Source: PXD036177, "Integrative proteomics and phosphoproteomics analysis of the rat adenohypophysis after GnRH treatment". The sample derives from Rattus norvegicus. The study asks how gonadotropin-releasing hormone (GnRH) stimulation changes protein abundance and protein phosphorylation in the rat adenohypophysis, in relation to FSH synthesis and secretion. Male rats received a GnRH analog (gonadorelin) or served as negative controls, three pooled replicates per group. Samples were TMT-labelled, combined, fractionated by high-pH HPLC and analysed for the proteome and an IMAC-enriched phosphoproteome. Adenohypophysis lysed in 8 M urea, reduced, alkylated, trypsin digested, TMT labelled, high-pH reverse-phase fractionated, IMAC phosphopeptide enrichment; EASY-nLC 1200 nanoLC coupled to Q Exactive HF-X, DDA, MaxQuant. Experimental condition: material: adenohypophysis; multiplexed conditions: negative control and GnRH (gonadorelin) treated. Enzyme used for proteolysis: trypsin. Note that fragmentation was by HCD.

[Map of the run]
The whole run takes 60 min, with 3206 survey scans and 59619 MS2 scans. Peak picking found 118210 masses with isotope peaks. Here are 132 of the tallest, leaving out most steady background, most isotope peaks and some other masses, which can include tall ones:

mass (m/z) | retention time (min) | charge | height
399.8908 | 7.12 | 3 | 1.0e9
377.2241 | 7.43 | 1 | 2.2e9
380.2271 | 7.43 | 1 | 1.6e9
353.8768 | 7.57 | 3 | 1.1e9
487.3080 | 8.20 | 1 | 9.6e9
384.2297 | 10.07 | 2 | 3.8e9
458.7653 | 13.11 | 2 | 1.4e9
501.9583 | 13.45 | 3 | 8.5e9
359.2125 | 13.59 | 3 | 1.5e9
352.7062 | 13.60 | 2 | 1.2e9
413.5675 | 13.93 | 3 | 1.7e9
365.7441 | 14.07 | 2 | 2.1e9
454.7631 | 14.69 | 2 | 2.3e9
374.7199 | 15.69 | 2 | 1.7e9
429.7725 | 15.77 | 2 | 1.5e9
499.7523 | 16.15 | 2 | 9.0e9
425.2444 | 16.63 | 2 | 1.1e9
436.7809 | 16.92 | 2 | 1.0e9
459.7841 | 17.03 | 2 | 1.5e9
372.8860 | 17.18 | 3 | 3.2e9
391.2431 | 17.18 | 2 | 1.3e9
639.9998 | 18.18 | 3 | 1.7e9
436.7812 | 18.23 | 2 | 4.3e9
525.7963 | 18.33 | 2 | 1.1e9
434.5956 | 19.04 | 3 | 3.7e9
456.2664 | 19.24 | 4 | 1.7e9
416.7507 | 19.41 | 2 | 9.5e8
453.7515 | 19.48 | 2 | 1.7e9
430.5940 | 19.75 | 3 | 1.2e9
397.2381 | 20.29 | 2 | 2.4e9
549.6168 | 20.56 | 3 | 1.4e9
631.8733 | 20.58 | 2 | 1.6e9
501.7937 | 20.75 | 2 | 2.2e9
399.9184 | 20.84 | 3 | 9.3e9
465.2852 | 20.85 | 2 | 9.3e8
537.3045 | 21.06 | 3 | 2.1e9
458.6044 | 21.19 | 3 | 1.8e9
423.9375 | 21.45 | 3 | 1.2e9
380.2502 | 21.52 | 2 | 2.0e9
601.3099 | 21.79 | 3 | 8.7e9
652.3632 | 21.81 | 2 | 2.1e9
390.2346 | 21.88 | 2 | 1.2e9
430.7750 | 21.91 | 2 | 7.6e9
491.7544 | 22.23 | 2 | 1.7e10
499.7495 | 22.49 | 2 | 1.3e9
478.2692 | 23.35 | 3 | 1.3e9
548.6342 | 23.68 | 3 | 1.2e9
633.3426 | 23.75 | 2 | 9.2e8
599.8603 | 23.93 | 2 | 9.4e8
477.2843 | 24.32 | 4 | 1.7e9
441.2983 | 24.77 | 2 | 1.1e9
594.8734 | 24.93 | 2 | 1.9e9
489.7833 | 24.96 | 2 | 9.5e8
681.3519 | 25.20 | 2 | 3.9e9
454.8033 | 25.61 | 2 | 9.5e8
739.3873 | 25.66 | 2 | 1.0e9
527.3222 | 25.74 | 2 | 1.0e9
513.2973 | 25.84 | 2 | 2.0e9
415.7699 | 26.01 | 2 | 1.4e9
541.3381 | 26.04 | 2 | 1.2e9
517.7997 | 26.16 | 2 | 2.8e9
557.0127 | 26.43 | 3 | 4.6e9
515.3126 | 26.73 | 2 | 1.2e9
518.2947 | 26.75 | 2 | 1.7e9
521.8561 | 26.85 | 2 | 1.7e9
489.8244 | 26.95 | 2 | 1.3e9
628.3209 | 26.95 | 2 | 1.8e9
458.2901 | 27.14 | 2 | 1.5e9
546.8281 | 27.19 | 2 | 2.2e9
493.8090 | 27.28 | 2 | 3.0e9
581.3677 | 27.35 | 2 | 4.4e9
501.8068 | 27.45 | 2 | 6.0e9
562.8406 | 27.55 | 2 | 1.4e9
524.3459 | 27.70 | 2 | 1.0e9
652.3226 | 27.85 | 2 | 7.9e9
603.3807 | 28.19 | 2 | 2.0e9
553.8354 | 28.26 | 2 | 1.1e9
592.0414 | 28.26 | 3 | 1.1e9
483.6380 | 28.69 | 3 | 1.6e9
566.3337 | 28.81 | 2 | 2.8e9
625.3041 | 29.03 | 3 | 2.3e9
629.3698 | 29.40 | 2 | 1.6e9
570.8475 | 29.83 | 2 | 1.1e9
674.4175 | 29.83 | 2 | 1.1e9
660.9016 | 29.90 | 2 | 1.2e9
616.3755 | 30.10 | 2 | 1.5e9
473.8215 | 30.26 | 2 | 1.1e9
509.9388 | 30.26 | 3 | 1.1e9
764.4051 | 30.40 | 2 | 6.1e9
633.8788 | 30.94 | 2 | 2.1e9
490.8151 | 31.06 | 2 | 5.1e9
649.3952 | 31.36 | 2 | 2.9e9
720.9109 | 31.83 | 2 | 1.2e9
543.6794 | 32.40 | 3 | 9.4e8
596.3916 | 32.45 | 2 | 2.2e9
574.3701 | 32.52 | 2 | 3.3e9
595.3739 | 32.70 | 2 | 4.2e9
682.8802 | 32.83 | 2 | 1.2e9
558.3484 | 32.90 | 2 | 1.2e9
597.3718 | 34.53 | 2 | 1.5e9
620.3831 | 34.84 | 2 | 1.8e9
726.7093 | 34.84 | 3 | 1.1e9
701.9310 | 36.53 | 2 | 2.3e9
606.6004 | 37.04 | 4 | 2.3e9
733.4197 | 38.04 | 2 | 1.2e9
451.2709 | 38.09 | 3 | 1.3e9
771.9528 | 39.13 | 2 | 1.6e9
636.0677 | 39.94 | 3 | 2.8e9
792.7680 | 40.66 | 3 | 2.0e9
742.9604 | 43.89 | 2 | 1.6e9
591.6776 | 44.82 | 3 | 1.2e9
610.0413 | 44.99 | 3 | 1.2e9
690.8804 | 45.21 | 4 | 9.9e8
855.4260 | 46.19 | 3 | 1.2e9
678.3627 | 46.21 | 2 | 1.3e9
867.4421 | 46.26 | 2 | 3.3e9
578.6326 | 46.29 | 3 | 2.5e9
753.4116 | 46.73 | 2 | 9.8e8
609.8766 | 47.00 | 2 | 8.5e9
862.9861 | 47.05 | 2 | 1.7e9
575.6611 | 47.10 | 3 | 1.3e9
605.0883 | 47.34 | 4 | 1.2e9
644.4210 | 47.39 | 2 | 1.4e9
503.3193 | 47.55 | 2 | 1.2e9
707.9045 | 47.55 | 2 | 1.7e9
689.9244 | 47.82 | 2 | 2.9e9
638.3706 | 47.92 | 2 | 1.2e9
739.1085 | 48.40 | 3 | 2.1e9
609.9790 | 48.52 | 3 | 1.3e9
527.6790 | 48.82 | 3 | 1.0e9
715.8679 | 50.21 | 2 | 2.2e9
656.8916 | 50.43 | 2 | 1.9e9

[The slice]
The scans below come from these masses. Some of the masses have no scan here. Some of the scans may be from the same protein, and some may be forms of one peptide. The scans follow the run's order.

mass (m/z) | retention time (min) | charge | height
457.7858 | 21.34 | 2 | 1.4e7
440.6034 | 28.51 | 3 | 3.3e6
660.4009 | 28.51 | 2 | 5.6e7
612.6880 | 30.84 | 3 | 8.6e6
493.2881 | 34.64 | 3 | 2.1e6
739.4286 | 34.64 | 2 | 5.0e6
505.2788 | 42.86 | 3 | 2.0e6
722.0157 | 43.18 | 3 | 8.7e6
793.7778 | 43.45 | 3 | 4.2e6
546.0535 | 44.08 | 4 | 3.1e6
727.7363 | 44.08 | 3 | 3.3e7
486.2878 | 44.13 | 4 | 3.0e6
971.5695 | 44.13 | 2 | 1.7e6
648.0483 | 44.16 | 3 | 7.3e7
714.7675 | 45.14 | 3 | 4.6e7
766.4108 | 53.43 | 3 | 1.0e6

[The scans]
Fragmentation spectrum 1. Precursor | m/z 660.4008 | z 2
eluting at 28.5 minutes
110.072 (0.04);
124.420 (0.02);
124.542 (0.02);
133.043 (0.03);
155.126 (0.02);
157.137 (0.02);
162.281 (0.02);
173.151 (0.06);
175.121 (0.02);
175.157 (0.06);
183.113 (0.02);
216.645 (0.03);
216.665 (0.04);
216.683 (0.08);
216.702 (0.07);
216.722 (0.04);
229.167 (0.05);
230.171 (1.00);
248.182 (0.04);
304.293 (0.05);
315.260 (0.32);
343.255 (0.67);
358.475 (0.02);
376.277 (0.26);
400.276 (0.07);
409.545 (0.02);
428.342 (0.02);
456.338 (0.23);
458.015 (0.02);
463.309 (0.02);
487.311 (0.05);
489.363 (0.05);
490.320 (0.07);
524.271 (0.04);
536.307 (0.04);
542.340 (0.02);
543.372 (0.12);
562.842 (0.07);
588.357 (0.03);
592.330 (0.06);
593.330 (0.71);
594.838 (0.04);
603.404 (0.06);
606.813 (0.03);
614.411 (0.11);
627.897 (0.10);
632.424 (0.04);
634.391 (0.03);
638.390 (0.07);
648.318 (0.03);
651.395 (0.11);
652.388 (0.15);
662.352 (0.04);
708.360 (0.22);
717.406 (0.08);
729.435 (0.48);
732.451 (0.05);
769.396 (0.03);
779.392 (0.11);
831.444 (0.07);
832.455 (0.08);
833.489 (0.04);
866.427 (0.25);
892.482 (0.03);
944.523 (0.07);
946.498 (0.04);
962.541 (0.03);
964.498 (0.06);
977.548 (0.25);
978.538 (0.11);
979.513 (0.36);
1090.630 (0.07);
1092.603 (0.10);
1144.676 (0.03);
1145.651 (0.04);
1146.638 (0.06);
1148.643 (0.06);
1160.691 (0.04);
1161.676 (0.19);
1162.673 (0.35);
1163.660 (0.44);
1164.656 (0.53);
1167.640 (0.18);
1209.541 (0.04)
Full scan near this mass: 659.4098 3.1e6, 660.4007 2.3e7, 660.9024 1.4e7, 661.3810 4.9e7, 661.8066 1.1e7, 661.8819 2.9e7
Interpretation: (tmt)-IGSTENLK(tmt) - high
Source protein: Microtubule-associated protein (rCG_32645, A6HJU9)
Ions assigned: 230.17 [whole tag], 315.26 [a1], 343.26 [b1], 376.28 [y1], 400.28 [b2], 487.31 [b3], 489.36 [y2], 588.36 [b4], 603.40 [y3], 651.40 [precursor-H2O^2+], 717.41 [b5], 732.45 [y4], 831.44 [b6], 833.49 [y5], 944.52 [b7], 977.55 [y7]

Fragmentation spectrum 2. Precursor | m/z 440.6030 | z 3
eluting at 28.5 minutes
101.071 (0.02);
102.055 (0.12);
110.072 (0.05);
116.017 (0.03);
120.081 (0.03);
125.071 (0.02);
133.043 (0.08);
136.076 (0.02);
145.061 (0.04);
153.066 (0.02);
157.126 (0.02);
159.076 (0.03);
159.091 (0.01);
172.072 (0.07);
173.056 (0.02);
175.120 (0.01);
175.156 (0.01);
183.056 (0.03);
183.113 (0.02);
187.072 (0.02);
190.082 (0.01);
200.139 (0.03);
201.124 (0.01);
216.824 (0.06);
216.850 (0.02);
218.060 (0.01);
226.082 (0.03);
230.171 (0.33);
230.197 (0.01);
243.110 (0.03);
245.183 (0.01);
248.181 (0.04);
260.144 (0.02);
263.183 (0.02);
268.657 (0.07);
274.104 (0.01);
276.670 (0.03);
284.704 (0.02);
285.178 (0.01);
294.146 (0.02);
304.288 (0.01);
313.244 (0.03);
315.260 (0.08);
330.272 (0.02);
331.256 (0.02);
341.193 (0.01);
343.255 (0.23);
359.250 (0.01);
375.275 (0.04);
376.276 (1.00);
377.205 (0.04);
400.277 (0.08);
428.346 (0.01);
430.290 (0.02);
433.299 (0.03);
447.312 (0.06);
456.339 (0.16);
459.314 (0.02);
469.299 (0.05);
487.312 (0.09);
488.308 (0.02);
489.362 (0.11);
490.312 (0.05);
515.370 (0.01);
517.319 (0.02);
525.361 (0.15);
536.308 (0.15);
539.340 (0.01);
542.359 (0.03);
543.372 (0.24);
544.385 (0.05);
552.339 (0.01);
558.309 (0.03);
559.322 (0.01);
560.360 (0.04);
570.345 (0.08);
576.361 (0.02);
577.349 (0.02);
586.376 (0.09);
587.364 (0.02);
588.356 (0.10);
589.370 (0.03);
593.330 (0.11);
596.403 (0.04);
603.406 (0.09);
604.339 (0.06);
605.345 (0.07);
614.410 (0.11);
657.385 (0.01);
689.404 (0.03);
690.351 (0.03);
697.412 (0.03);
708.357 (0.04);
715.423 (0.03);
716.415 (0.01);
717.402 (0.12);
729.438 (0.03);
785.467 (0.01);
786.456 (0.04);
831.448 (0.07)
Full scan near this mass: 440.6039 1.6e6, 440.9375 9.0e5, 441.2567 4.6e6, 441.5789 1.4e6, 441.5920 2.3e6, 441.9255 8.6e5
The same neutral mass as scan 1, at another charge and at about the same time. Recurring here: that scan's b2, b3, b4, b5, b6, y1, y2 and y3.
Interpretation: (tmt)-IGSTENLK(tmt) - high
Source protein: Microtubule-associated protein (rCG_32645, A6HJU9)
Ions assigned: 102.06 [Imm-E], 230.17 [whole tag], 245.18 [y2^2+], 315.26 [a1], 343.26 [b1], 359.25 [y1-NH3], 376.28 [y1], 400.28 [b2], 459.31 [a3], 469.30 [b3-H2O], 487.31 [b3], 489.36 [y2], 560.36 [a4], 570.35 [b4-H2O], 586.38 [y3-NH3], 588.36 [b4], 603.41 [y3], 689.40 [a5], 715.42 [y4-NH3], 717.40 [b5], 831.45 [b6]

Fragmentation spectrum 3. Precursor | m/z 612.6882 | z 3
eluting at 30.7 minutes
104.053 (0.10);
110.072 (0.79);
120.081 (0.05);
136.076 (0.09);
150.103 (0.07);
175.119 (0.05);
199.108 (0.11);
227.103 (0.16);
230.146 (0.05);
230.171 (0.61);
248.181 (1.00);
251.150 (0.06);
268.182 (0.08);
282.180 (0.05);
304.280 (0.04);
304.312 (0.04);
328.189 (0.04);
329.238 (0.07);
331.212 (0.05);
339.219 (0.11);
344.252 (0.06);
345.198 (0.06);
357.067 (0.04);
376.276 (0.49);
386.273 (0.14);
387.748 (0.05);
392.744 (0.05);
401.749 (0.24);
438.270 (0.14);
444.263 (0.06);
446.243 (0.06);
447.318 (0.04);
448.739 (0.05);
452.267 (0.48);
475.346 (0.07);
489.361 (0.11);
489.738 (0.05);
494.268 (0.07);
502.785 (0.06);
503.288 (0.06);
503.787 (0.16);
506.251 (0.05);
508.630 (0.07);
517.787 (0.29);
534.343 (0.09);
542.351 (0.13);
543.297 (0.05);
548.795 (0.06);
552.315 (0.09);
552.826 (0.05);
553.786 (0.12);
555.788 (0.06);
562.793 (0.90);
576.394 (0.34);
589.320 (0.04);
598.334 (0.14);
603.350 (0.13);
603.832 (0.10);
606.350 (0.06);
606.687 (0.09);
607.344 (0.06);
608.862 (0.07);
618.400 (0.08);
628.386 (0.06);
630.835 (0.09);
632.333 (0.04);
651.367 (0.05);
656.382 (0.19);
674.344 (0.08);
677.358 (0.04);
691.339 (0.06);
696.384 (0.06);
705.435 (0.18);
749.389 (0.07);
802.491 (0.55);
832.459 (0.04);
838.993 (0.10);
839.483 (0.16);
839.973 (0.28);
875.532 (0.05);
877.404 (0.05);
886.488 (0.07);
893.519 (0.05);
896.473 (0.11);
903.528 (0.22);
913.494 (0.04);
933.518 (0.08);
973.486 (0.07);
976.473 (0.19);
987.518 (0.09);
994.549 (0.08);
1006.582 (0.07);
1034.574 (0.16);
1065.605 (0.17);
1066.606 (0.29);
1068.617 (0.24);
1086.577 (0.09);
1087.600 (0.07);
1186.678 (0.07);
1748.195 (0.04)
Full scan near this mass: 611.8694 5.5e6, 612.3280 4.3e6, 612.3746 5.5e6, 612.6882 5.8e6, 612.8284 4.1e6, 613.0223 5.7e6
Interpretation: (tmt)-RPPPPEMPESLK(tmt) - high
Source protein: Solute carrier family 25 member 3 (Slc25a3, P16036)
Ions assigned: 104.05 [Imm-M], 230.17 [whole tag], 282.18 [b3-NH3^2+], 339.22 [b4^2+], 376.28 [y1], 386.27 [b1], 387.75 [b5^2+], 392.74 [y5-H2O^2+], 401.75 [y5^2+], 452.27 [b6^2+], 489.36 [y2], 517.79 [b7^2+], 576.39 [y3], 606.69 [precursor-H2O^3+], 630.84 [b9^2+], 674.34 [b10^2+], 705.44 [y4], 802.49 [y5], 875.53 [a6], 903.53 [b6], 1034.57 [b7]

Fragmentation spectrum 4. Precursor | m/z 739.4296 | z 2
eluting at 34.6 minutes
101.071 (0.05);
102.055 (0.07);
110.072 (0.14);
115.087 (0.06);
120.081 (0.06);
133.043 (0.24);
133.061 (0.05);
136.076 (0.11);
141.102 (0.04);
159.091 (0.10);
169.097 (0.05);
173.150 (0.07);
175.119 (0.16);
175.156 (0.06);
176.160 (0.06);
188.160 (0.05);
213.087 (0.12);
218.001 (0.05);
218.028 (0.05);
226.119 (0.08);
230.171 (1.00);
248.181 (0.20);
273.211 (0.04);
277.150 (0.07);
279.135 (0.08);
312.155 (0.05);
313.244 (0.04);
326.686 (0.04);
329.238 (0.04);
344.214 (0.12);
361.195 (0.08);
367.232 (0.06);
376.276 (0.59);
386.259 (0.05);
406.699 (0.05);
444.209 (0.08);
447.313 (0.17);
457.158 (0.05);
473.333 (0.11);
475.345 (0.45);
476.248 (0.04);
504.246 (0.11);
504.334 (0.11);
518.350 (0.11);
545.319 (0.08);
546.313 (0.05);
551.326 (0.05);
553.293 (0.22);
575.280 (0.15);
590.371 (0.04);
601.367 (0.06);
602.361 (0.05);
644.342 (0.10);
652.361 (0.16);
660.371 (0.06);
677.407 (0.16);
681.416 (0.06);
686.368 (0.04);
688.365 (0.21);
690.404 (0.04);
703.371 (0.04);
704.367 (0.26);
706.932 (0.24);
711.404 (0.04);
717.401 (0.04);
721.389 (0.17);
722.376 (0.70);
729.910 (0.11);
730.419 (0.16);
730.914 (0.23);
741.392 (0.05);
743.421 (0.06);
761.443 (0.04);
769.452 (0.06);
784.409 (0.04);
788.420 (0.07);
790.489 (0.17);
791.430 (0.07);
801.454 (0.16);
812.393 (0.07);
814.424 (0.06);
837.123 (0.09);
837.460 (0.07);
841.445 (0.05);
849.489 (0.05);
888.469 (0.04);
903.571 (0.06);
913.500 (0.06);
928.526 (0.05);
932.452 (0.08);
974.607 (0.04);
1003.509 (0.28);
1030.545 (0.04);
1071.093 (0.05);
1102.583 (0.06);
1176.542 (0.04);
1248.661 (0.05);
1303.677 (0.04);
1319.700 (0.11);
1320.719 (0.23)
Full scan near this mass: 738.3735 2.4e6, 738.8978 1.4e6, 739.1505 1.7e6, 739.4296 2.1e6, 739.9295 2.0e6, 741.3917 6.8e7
Interpretation: (tmt)-NC(cam)AIISDVK(tmt) - high
Source protein: Lysine-specific demethylase (Kdm3b, A0A8I5ZXX2)
Ions assigned: 133.04 [Imm-C(cam)], 230.17 [whole tag], 344.21 [b1], 376.28 [y1], 475.35 [y2], 476.25 [a2], 504.25 [b2], 575.28 [b3], 590.37 [y3], 660.37 [y4-NH3], 677.41 [y4], 688.37 [b4], 730.42 [precursor-H2O^2+], 730.91 [precursor-NH3^2+], 790.49 [y5], 801.45 [b5], 903.57 [y6], 974.61 [y7], 1003.51 [b7], 1102.58 [b8]

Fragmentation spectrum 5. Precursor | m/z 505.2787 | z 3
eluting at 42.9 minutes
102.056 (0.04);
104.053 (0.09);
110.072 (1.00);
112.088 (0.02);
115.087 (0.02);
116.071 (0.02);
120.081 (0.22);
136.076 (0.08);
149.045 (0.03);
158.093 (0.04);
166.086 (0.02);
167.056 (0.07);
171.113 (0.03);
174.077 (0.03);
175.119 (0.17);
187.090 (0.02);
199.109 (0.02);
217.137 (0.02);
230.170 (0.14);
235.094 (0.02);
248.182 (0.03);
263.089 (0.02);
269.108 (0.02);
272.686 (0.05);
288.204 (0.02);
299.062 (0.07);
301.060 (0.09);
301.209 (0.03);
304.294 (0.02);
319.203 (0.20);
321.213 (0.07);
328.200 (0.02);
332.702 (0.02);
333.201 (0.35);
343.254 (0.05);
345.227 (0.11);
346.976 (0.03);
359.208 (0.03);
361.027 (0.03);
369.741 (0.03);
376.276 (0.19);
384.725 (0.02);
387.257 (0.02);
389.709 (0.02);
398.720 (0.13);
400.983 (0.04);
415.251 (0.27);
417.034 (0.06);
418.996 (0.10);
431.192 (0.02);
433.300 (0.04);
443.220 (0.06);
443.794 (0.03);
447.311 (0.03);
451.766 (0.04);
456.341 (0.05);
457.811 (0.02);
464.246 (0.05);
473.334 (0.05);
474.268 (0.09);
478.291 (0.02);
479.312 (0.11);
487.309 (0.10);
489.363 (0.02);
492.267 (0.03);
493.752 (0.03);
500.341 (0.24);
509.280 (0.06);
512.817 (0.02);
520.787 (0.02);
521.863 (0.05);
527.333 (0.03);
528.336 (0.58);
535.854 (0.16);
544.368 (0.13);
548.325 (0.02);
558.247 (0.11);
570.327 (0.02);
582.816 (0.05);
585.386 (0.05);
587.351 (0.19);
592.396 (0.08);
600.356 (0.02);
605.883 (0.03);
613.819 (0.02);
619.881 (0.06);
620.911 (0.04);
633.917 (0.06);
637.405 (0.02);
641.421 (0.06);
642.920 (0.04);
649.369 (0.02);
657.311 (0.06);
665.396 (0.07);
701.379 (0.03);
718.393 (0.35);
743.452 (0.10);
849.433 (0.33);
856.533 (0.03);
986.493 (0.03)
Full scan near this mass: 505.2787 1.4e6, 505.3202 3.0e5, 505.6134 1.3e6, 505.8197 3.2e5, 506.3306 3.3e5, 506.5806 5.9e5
Interpretation: (tmt)-ANIHMMLEGLR - high
Source protein: Protein UXT (Uxt, Q63ZY7)
Ions assigned: 102.06 [Imm-E], 104.05 [Imm-M], 110.07 [Imm-H], 112.09 [Imm-R-NH3], 158.09 [y1-NH3], 171.11 [internal GL], 175.12 [y1], 230.17 [whole tag], 235.09 [internal MM-CO], 263.09 [internal MM], 269.11 [internal HM], 288.20 [y2], 301.21 [b1], 328.20 [y3-NH3], 333.20 [b4^2+], 345.23 [y3], 387.26 [a2], 398.72 [b5^2+], 415.25 [b2], 464.25 [b6^2+], 474.27 [y4], 493.75 [y8^2+], 500.34 [a3], 520.79 [b7^2+], 528.34 [b3], 570.33 [y5-NH3], 587.35 [y5], 613.82 [b9^2+], 665.40 [b4], 718.39 [y6], 849.43 [y7], 986.49 [y8]

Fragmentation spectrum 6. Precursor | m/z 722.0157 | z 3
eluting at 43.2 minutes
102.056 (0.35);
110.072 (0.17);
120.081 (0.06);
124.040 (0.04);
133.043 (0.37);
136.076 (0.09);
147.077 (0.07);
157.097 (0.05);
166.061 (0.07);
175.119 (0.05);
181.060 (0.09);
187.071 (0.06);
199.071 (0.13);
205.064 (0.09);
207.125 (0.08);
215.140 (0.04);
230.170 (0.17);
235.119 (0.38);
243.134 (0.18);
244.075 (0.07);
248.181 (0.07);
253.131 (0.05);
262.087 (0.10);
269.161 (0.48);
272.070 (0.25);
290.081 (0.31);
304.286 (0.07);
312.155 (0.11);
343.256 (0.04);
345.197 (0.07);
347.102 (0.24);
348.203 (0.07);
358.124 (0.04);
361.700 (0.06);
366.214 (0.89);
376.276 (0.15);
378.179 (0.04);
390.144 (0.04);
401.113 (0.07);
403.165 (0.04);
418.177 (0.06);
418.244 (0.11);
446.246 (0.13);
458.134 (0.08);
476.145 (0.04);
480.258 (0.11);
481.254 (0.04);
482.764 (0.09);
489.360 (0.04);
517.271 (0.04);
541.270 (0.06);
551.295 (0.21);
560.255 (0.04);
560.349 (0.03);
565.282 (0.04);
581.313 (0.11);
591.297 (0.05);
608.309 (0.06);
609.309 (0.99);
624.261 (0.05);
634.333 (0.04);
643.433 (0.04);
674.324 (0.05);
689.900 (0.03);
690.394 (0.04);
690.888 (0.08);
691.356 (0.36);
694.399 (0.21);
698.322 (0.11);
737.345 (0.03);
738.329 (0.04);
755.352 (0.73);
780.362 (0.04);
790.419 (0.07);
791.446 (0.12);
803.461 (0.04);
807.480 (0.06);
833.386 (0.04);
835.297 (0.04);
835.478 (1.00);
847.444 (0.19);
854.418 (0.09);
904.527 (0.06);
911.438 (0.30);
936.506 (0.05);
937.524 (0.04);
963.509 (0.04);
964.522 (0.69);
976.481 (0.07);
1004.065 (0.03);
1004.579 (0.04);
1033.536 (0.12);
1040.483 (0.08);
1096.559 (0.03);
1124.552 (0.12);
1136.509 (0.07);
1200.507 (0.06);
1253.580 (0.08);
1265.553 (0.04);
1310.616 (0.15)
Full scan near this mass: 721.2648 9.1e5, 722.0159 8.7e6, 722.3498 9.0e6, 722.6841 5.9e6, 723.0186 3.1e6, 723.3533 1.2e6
Interpretation: (tmt)-DTYIIEC(cam)EGVGM(ox)ANPHL - high
Source protein: RNA 3'-terminal phosphate cyclase (Rtca, A0A8I6AF49)
Ions assigned: 102.06 [Imm-E], 110.07 [Imm-H], 133.04 [Imm-C(cam)], 136.08 [Imm-Y], 157.10 [internal GV], 187.07 [internal EG], 205.06 [internal GM(ox)], 207.13 [internal PH-CO], 215.14 [internal IE-CO], 230.17 [whole tag], 235.12 [internal PH], 243.13 [internal IE], 262.09 [internal EC(cam)-CO], 269.16 [y2], 272.07 [internal EC(cam)-H2O], 290.08 [internal EC(cam)], 345.20 [b1], 347.10 [internal C(cam)EG], 348.20 [y3-H2O], 366.21 [y3], 378.18 [y7^2+], 390.14 [internal GM(ox)AN], 403.17 [internal IEC(cam)], 446.25 [b2], 476.15 [internal EC(cam)EG], 480.26 [y4], 551.30 [y5], 581.31 [a3], 591.30 [b3-H2O], 609.31 [b3], 634.33 [y6-CH4SO], 691.36 [y7-CH4SO], 738.33 [y7-NH3], 755.35 [y7], 790.42 [y8-CH4SO], 807.48 [a5], 835.48 [b5], 847.44 [y9-CH4SO], 854.42 [y8], 911.44 [y9], 964.52 [b6], 976.48 [y10-CH4SO], 1040.48 [y10], 1096.56 [a7], 1124.55 [b7], 1136.51 [y11-CH4SO], 1200.51 [y11], 1265.55 [y12-CH4SO], 1310.62 [b9]

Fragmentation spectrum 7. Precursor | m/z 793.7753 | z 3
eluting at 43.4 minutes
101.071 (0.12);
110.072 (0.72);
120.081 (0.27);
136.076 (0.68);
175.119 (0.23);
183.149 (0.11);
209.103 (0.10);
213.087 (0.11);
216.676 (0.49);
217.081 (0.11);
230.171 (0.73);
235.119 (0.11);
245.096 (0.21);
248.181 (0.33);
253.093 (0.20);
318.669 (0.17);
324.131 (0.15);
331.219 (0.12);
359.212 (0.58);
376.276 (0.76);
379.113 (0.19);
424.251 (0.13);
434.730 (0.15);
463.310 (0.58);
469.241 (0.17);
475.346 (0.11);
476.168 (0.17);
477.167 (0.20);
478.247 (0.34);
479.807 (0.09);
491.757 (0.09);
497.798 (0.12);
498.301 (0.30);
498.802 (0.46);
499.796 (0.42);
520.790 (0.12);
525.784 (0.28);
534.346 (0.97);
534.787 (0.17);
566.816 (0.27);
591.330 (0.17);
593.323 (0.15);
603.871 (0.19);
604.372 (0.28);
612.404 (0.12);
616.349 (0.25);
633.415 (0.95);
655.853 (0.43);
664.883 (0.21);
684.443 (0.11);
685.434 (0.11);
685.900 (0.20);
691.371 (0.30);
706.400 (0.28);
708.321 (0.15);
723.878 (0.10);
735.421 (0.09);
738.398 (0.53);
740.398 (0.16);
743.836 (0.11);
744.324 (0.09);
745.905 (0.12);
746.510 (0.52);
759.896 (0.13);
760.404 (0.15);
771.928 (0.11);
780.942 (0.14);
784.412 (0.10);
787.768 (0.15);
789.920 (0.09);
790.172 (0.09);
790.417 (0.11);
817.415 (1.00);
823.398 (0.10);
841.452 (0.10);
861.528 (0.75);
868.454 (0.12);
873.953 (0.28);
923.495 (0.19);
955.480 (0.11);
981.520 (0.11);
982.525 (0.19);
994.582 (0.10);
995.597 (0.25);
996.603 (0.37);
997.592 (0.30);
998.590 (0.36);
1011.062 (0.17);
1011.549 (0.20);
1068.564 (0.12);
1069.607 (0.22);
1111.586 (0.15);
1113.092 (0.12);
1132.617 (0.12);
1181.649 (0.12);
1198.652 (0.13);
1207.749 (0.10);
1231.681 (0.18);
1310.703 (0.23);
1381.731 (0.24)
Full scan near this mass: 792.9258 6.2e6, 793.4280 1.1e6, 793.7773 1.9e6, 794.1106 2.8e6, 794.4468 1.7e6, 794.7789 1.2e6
Interpretation: (tmt)-EPHFQSLLEAHDIVASK(tmt) - high
Source protein: Protein associated with LIN7 2, MAGUK p55 family member (Pals2, B5DFE0)
Ions assigned: 101.07 [Imm-Q], 110.07 [Imm-H], 120.08 [Imm-F], 209.10 [internal AH], 230.17 [whole tag], 235.12 [internal PH], 253.09 [internal HD], 324.13 [internal AHD], 331.22 [a1], 359.21 [b1], 376.28 [y1], 434.73 [b5^2+], 463.31 [y2], 469.24 [b6-H2O^2+], 478.25 [b6^2+], 499.80 [y7^2+], 525.78 [b7-H2O^2+], 534.35 [y3], 534.79 [b7^2+], 591.33 [b8^2+], 593.32 [b3], 633.42 [y4], 655.85 [b9^2+], 691.37 [b10^2+], 740.40 [b4], 746.51 [y5], 759.90 [b11^2+], 760.40 [b11^2+ 13C], 787.77 [precursor-H2O^3+], 817.42 [b12^2+], 861.53 [y6], 868.45 [b5], 873.95 [b13^2+], 923.50 [b14^2+], 955.48 [b6], 998.59 [y7], 1011.06 [y16^2+], 1068.56 [b7], 1069.61 [y8], 1181.65 [b8], 1198.65 [y9], 1310.70 [b9], 1381.73 [b10]

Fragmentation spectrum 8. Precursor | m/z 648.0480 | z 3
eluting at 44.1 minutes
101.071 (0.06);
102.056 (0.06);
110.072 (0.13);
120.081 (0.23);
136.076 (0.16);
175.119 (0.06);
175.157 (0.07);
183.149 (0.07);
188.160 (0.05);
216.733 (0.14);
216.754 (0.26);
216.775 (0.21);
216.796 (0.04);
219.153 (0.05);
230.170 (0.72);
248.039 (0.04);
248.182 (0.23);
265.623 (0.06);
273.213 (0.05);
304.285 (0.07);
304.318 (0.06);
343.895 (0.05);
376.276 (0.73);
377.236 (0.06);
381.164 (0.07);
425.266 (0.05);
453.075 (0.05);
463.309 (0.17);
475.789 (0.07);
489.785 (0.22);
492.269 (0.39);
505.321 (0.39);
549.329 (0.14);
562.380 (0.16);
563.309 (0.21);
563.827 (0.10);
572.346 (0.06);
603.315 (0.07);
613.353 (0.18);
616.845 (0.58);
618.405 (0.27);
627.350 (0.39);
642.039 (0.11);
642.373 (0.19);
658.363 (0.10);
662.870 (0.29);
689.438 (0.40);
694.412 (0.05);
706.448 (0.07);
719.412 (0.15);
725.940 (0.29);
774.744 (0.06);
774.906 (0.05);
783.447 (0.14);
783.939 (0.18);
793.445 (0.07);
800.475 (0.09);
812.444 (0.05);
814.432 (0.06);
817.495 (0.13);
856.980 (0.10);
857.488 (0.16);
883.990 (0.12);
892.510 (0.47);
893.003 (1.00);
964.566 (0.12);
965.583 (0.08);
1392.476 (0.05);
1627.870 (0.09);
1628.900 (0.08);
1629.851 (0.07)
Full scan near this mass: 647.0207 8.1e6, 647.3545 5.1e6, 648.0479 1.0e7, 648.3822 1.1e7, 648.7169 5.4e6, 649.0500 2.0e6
Interpretation: (tmt)-FDK(tmt)EFQALEK(tmt) - high
Source protein: Nucleosome assembly protein 1-like 5 (Nap1l5, Q5PPG6)
Ions assigned: 101.07 [Imm-Q], 102.06 [Imm-E], 120.08 [Imm-F], 230.17 [whole tag], 376.28 [y1], 377.24 [b1], 425.27 [b3^2+], 489.79 [b4^2+], 492.27 [b2], 505.32 [y2], 618.41 [y3], 627.35 [b6^2+], 642.04 [precursor-H2O^3+], 642.37 [precursor-NH3^3+], 662.87 [b7^2+], 689.44 [y4], 719.41 [b8^2+], 725.94 [y8^2+], 783.45 [y9^2+], 783.94 [b9^2+], 800.48 [y5-NH3], 817.50 [y5], 964.57 [y6]

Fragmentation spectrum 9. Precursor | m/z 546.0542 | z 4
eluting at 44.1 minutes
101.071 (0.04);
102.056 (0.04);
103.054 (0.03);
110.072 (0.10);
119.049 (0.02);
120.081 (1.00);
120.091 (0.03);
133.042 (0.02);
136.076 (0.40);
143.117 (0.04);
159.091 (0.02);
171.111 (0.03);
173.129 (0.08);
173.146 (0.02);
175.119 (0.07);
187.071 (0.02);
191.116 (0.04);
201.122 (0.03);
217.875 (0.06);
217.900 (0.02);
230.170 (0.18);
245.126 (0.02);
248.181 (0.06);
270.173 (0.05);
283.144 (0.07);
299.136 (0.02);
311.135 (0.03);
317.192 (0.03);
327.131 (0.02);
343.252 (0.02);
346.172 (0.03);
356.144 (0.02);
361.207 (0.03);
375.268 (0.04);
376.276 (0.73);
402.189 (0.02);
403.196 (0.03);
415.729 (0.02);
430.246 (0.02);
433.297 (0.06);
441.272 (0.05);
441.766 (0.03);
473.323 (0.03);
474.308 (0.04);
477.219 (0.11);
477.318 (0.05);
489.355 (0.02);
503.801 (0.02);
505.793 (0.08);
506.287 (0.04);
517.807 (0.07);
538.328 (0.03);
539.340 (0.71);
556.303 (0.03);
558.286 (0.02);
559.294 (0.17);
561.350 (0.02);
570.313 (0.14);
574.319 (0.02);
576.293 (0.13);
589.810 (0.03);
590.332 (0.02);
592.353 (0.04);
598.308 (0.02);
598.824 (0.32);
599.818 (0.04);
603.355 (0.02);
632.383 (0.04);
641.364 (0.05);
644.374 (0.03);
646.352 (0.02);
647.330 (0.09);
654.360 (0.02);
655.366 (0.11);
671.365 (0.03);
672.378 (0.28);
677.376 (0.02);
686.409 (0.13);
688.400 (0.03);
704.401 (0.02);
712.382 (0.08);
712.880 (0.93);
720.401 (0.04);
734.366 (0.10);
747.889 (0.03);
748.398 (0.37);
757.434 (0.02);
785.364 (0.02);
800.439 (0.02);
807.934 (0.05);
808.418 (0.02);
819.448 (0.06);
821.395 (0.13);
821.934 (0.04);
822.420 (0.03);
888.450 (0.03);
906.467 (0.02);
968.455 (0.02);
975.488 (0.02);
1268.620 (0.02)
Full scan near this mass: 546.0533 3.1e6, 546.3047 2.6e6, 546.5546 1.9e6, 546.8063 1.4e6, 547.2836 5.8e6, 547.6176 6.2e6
Interpretation: (tmt)-MYK(tmt)EEGLN(deam)AFYK(tmt) - high
Source protein: Solute carrier family 25 member 3 (Slc25a3, P16036)
Ions assigned: 102.06 [Imm-E], 120.08 [Imm-F], 136.08 [Imm-Y], 143.12 [internal GL-CO], 171.11 [internal GL], 187.07 [internal EG], 230.17 [whole tag], 270.17 [y2^2+], 361.21 [b1], 376.28 [y1], 441.27 [b3^2+], 505.79 [b4^2+], 539.34 [y2], 570.31 [b5^2+], 598.82 [b6^2+], 655.37 [b7^2+], 686.41 [y3], 712.88 [b8^2+], 748.40 [b9^2+], 821.93 [b10^2+]

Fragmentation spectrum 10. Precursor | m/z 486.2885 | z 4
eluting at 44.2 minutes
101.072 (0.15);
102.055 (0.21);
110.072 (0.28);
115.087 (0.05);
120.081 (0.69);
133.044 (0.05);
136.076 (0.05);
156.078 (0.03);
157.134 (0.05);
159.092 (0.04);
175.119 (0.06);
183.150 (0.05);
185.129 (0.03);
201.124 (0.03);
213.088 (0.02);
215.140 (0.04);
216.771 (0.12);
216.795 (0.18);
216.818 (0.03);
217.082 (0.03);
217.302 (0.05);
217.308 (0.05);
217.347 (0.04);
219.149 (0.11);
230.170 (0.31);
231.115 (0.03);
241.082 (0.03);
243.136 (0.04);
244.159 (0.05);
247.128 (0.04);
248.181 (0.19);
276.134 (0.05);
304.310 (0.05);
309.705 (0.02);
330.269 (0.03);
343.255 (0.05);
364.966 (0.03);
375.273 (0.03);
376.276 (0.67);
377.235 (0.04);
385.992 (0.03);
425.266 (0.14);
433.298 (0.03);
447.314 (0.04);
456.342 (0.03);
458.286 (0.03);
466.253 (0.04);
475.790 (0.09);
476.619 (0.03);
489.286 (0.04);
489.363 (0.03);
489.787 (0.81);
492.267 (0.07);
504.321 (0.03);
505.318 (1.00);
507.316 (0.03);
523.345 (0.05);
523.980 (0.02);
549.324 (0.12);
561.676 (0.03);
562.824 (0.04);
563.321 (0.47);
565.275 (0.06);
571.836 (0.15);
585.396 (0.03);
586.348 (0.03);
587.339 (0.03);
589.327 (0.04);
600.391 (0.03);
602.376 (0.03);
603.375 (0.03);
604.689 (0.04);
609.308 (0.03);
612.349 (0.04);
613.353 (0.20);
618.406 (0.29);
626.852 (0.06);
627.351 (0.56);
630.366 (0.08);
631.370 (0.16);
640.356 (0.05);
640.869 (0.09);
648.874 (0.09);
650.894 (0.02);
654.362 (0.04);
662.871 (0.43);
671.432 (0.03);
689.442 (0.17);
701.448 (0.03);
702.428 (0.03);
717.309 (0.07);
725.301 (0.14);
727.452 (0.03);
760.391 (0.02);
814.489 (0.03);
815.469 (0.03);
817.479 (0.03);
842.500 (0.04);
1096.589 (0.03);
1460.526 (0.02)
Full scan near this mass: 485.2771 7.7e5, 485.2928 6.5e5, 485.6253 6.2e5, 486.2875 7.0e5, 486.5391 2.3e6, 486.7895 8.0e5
The same neutral mass as scan 8, at another charge and at about the same time. Shared peaks include scan 8's b3^2+, b4^2+, b6^2+, b7^2+, y1, y2, y3 and y4.
Interpretation: (tmt)-FDK(tmt)EFQALEK(tmt) - high
Source protein: Nucleosome assembly protein 1-like 5 (Nap1l5, Q5PPG6)
Ions assigned: 101.07 [Imm-Q], 102.06 [Imm-E], 120.08 [Imm-F], 157.13 [internal AL-CO], 185.13 [internal AL], 215.14 [internal LE-CO], 230.17 [whole tag], 243.14 [internal LE], 244.16 [y2-H2O^2+], 276.13 [internal FQ], 309.71 [y3^2+], 376.28 [y1], 377.24 [b1], 425.27 [b3^2+], 489.79 [b4^2+], 492.27 [b2], 505.32 [y2], 563.32 [b5^2+], 600.39 [y3-H2O], 618.41 [y3], 627.35 [b6^2+], 654.36 [b7-NH3^2+], 662.87 [b7^2+], 671.43 [y4-H2O], 689.44 [y4]

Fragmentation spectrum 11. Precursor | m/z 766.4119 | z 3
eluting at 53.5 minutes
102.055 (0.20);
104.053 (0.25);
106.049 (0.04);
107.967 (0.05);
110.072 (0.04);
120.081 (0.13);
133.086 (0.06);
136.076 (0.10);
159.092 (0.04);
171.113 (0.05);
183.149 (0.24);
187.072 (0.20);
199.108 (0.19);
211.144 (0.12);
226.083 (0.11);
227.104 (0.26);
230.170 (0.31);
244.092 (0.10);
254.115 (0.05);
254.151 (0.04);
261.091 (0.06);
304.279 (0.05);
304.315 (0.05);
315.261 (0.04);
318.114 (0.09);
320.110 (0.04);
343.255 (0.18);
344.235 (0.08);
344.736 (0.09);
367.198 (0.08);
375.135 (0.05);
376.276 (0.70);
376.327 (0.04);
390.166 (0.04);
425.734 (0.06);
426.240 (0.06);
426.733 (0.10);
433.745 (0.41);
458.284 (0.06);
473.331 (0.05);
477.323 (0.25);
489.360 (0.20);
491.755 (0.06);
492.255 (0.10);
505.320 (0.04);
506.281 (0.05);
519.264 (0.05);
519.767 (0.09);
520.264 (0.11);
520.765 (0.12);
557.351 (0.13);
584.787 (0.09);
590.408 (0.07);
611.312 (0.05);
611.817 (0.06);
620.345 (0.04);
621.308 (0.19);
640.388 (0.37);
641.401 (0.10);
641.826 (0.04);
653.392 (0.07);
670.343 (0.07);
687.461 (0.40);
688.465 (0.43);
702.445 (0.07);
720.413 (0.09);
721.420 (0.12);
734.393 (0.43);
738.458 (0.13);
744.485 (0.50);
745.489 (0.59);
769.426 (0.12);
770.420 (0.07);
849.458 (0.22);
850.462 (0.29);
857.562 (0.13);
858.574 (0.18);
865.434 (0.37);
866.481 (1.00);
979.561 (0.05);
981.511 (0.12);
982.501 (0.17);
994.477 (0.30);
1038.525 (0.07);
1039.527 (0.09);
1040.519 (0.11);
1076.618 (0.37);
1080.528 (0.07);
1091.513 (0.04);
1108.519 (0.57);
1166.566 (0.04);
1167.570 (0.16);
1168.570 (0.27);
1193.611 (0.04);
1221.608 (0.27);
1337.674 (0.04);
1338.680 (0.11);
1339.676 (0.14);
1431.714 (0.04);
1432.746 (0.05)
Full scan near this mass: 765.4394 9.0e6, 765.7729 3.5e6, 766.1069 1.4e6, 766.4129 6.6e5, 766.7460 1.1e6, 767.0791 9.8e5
Interpretation: (tmt)-FEDLMENLPLPEYTK(tmt) - high
Source protein: Lysine-specific demethylase (Kdm3b, A0A8I5ZXX2)
Ions assigned: 102.06 [Imm-E], 104.05 [Imm-M], 120.08 [Imm-F], 136.08 [Imm-Y], 183.15 [internal LP-CO], 199.11 [internal PE-CO], 211.14 [internal LP], 226.08 [internal EN-H2O], 227.10 [internal PE], 230.17 [whole tag], 244.09 [internal EN], 261.09 [internal ME], 375.14 [internal MEN], 376.28 [y1], 390.17 [internal PEY], 433.75 [y5^2+], 477.32 [y2], 506.28 [b2], 621.31 [b3], 640.39 [y3], 734.39 [b4], 769.43 [y4], 849.46 [y5-NH3], 865.43 [b5], 866.48 [y5], 979.56 [y6], 994.48 [b6], 1076.62 [y7], 1080.53 [a7], 1108.52 [b7], 1193.61 [a8], 1221.61 [b8]

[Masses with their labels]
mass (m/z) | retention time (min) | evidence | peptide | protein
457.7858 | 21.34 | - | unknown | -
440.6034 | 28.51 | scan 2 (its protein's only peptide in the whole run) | (tmt)-IGSTENLK(tmt) | Microtubule-associated protein (A6HJU9) (rests on one peptide)
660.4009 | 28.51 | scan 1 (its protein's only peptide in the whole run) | (tmt)-IGSTENLK(tmt) | Microtubule-associated protein (A6HJU9) (rests on one peptide)
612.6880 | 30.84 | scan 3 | (tmt)-RPPPPEMPESLK(tmt) | Slc25a3
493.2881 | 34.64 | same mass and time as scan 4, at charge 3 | (tmt)-NC(cam)AIISDVK(tmt) | Kdm3b
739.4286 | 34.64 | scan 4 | (tmt)-NC(cam)AIISDVK(tmt) | Kdm3b
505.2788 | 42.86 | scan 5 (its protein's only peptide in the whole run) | (tmt)-ANIHMMLEGLR | Uxt (rests on one peptide)
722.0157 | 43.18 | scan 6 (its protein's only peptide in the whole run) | (tmt)-DTYIIEC(cam)EGVGM(ox)ANPHL | Rtca (rests on one peptide)
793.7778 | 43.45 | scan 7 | (tmt)-EPHFQSLLEAHDIVASK(tmt) | Pals2
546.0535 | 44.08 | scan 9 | (tmt)-MYK(tmt)EEGLN(deam)AFYK(tmt) | Slc25a3
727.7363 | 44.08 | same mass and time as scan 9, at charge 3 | (tmt)-MYK(tmt)EEGLN(deam)AFYK(tmt) | Slc25a3
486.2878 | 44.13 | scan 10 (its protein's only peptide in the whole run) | (tmt)-FDK(tmt)EFQALEK(tmt) | Nap1l5 (rests on one peptide)
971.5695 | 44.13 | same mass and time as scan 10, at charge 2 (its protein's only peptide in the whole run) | (tmt)-FDK(tmt)EFQALEK(tmt) | Nap1l5 (rests on one peptide)
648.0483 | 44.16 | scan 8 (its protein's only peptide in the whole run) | (tmt)-FDK(tmt)EFQALEK(tmt) | Nap1l5 (rests on one peptide)
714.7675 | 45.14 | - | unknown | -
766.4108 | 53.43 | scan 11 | (tmt)-FEDLMENLPLPEYTK(tmt) | Kdm3b

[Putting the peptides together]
- Scans 3 and 9: 2 peptides of Solute carrier family 25 member 3 (Slc25a3, P16036). These scans cover residues 201-212 and 338-349 of its 356 residues.
- Scans 4 and 11: 2 peptides of Lysine-specific demethylase (Kdm3b, A0A8I5ZXX2). These scans cover residues 1451-1459 and 1503-1517 of its 1762 residues.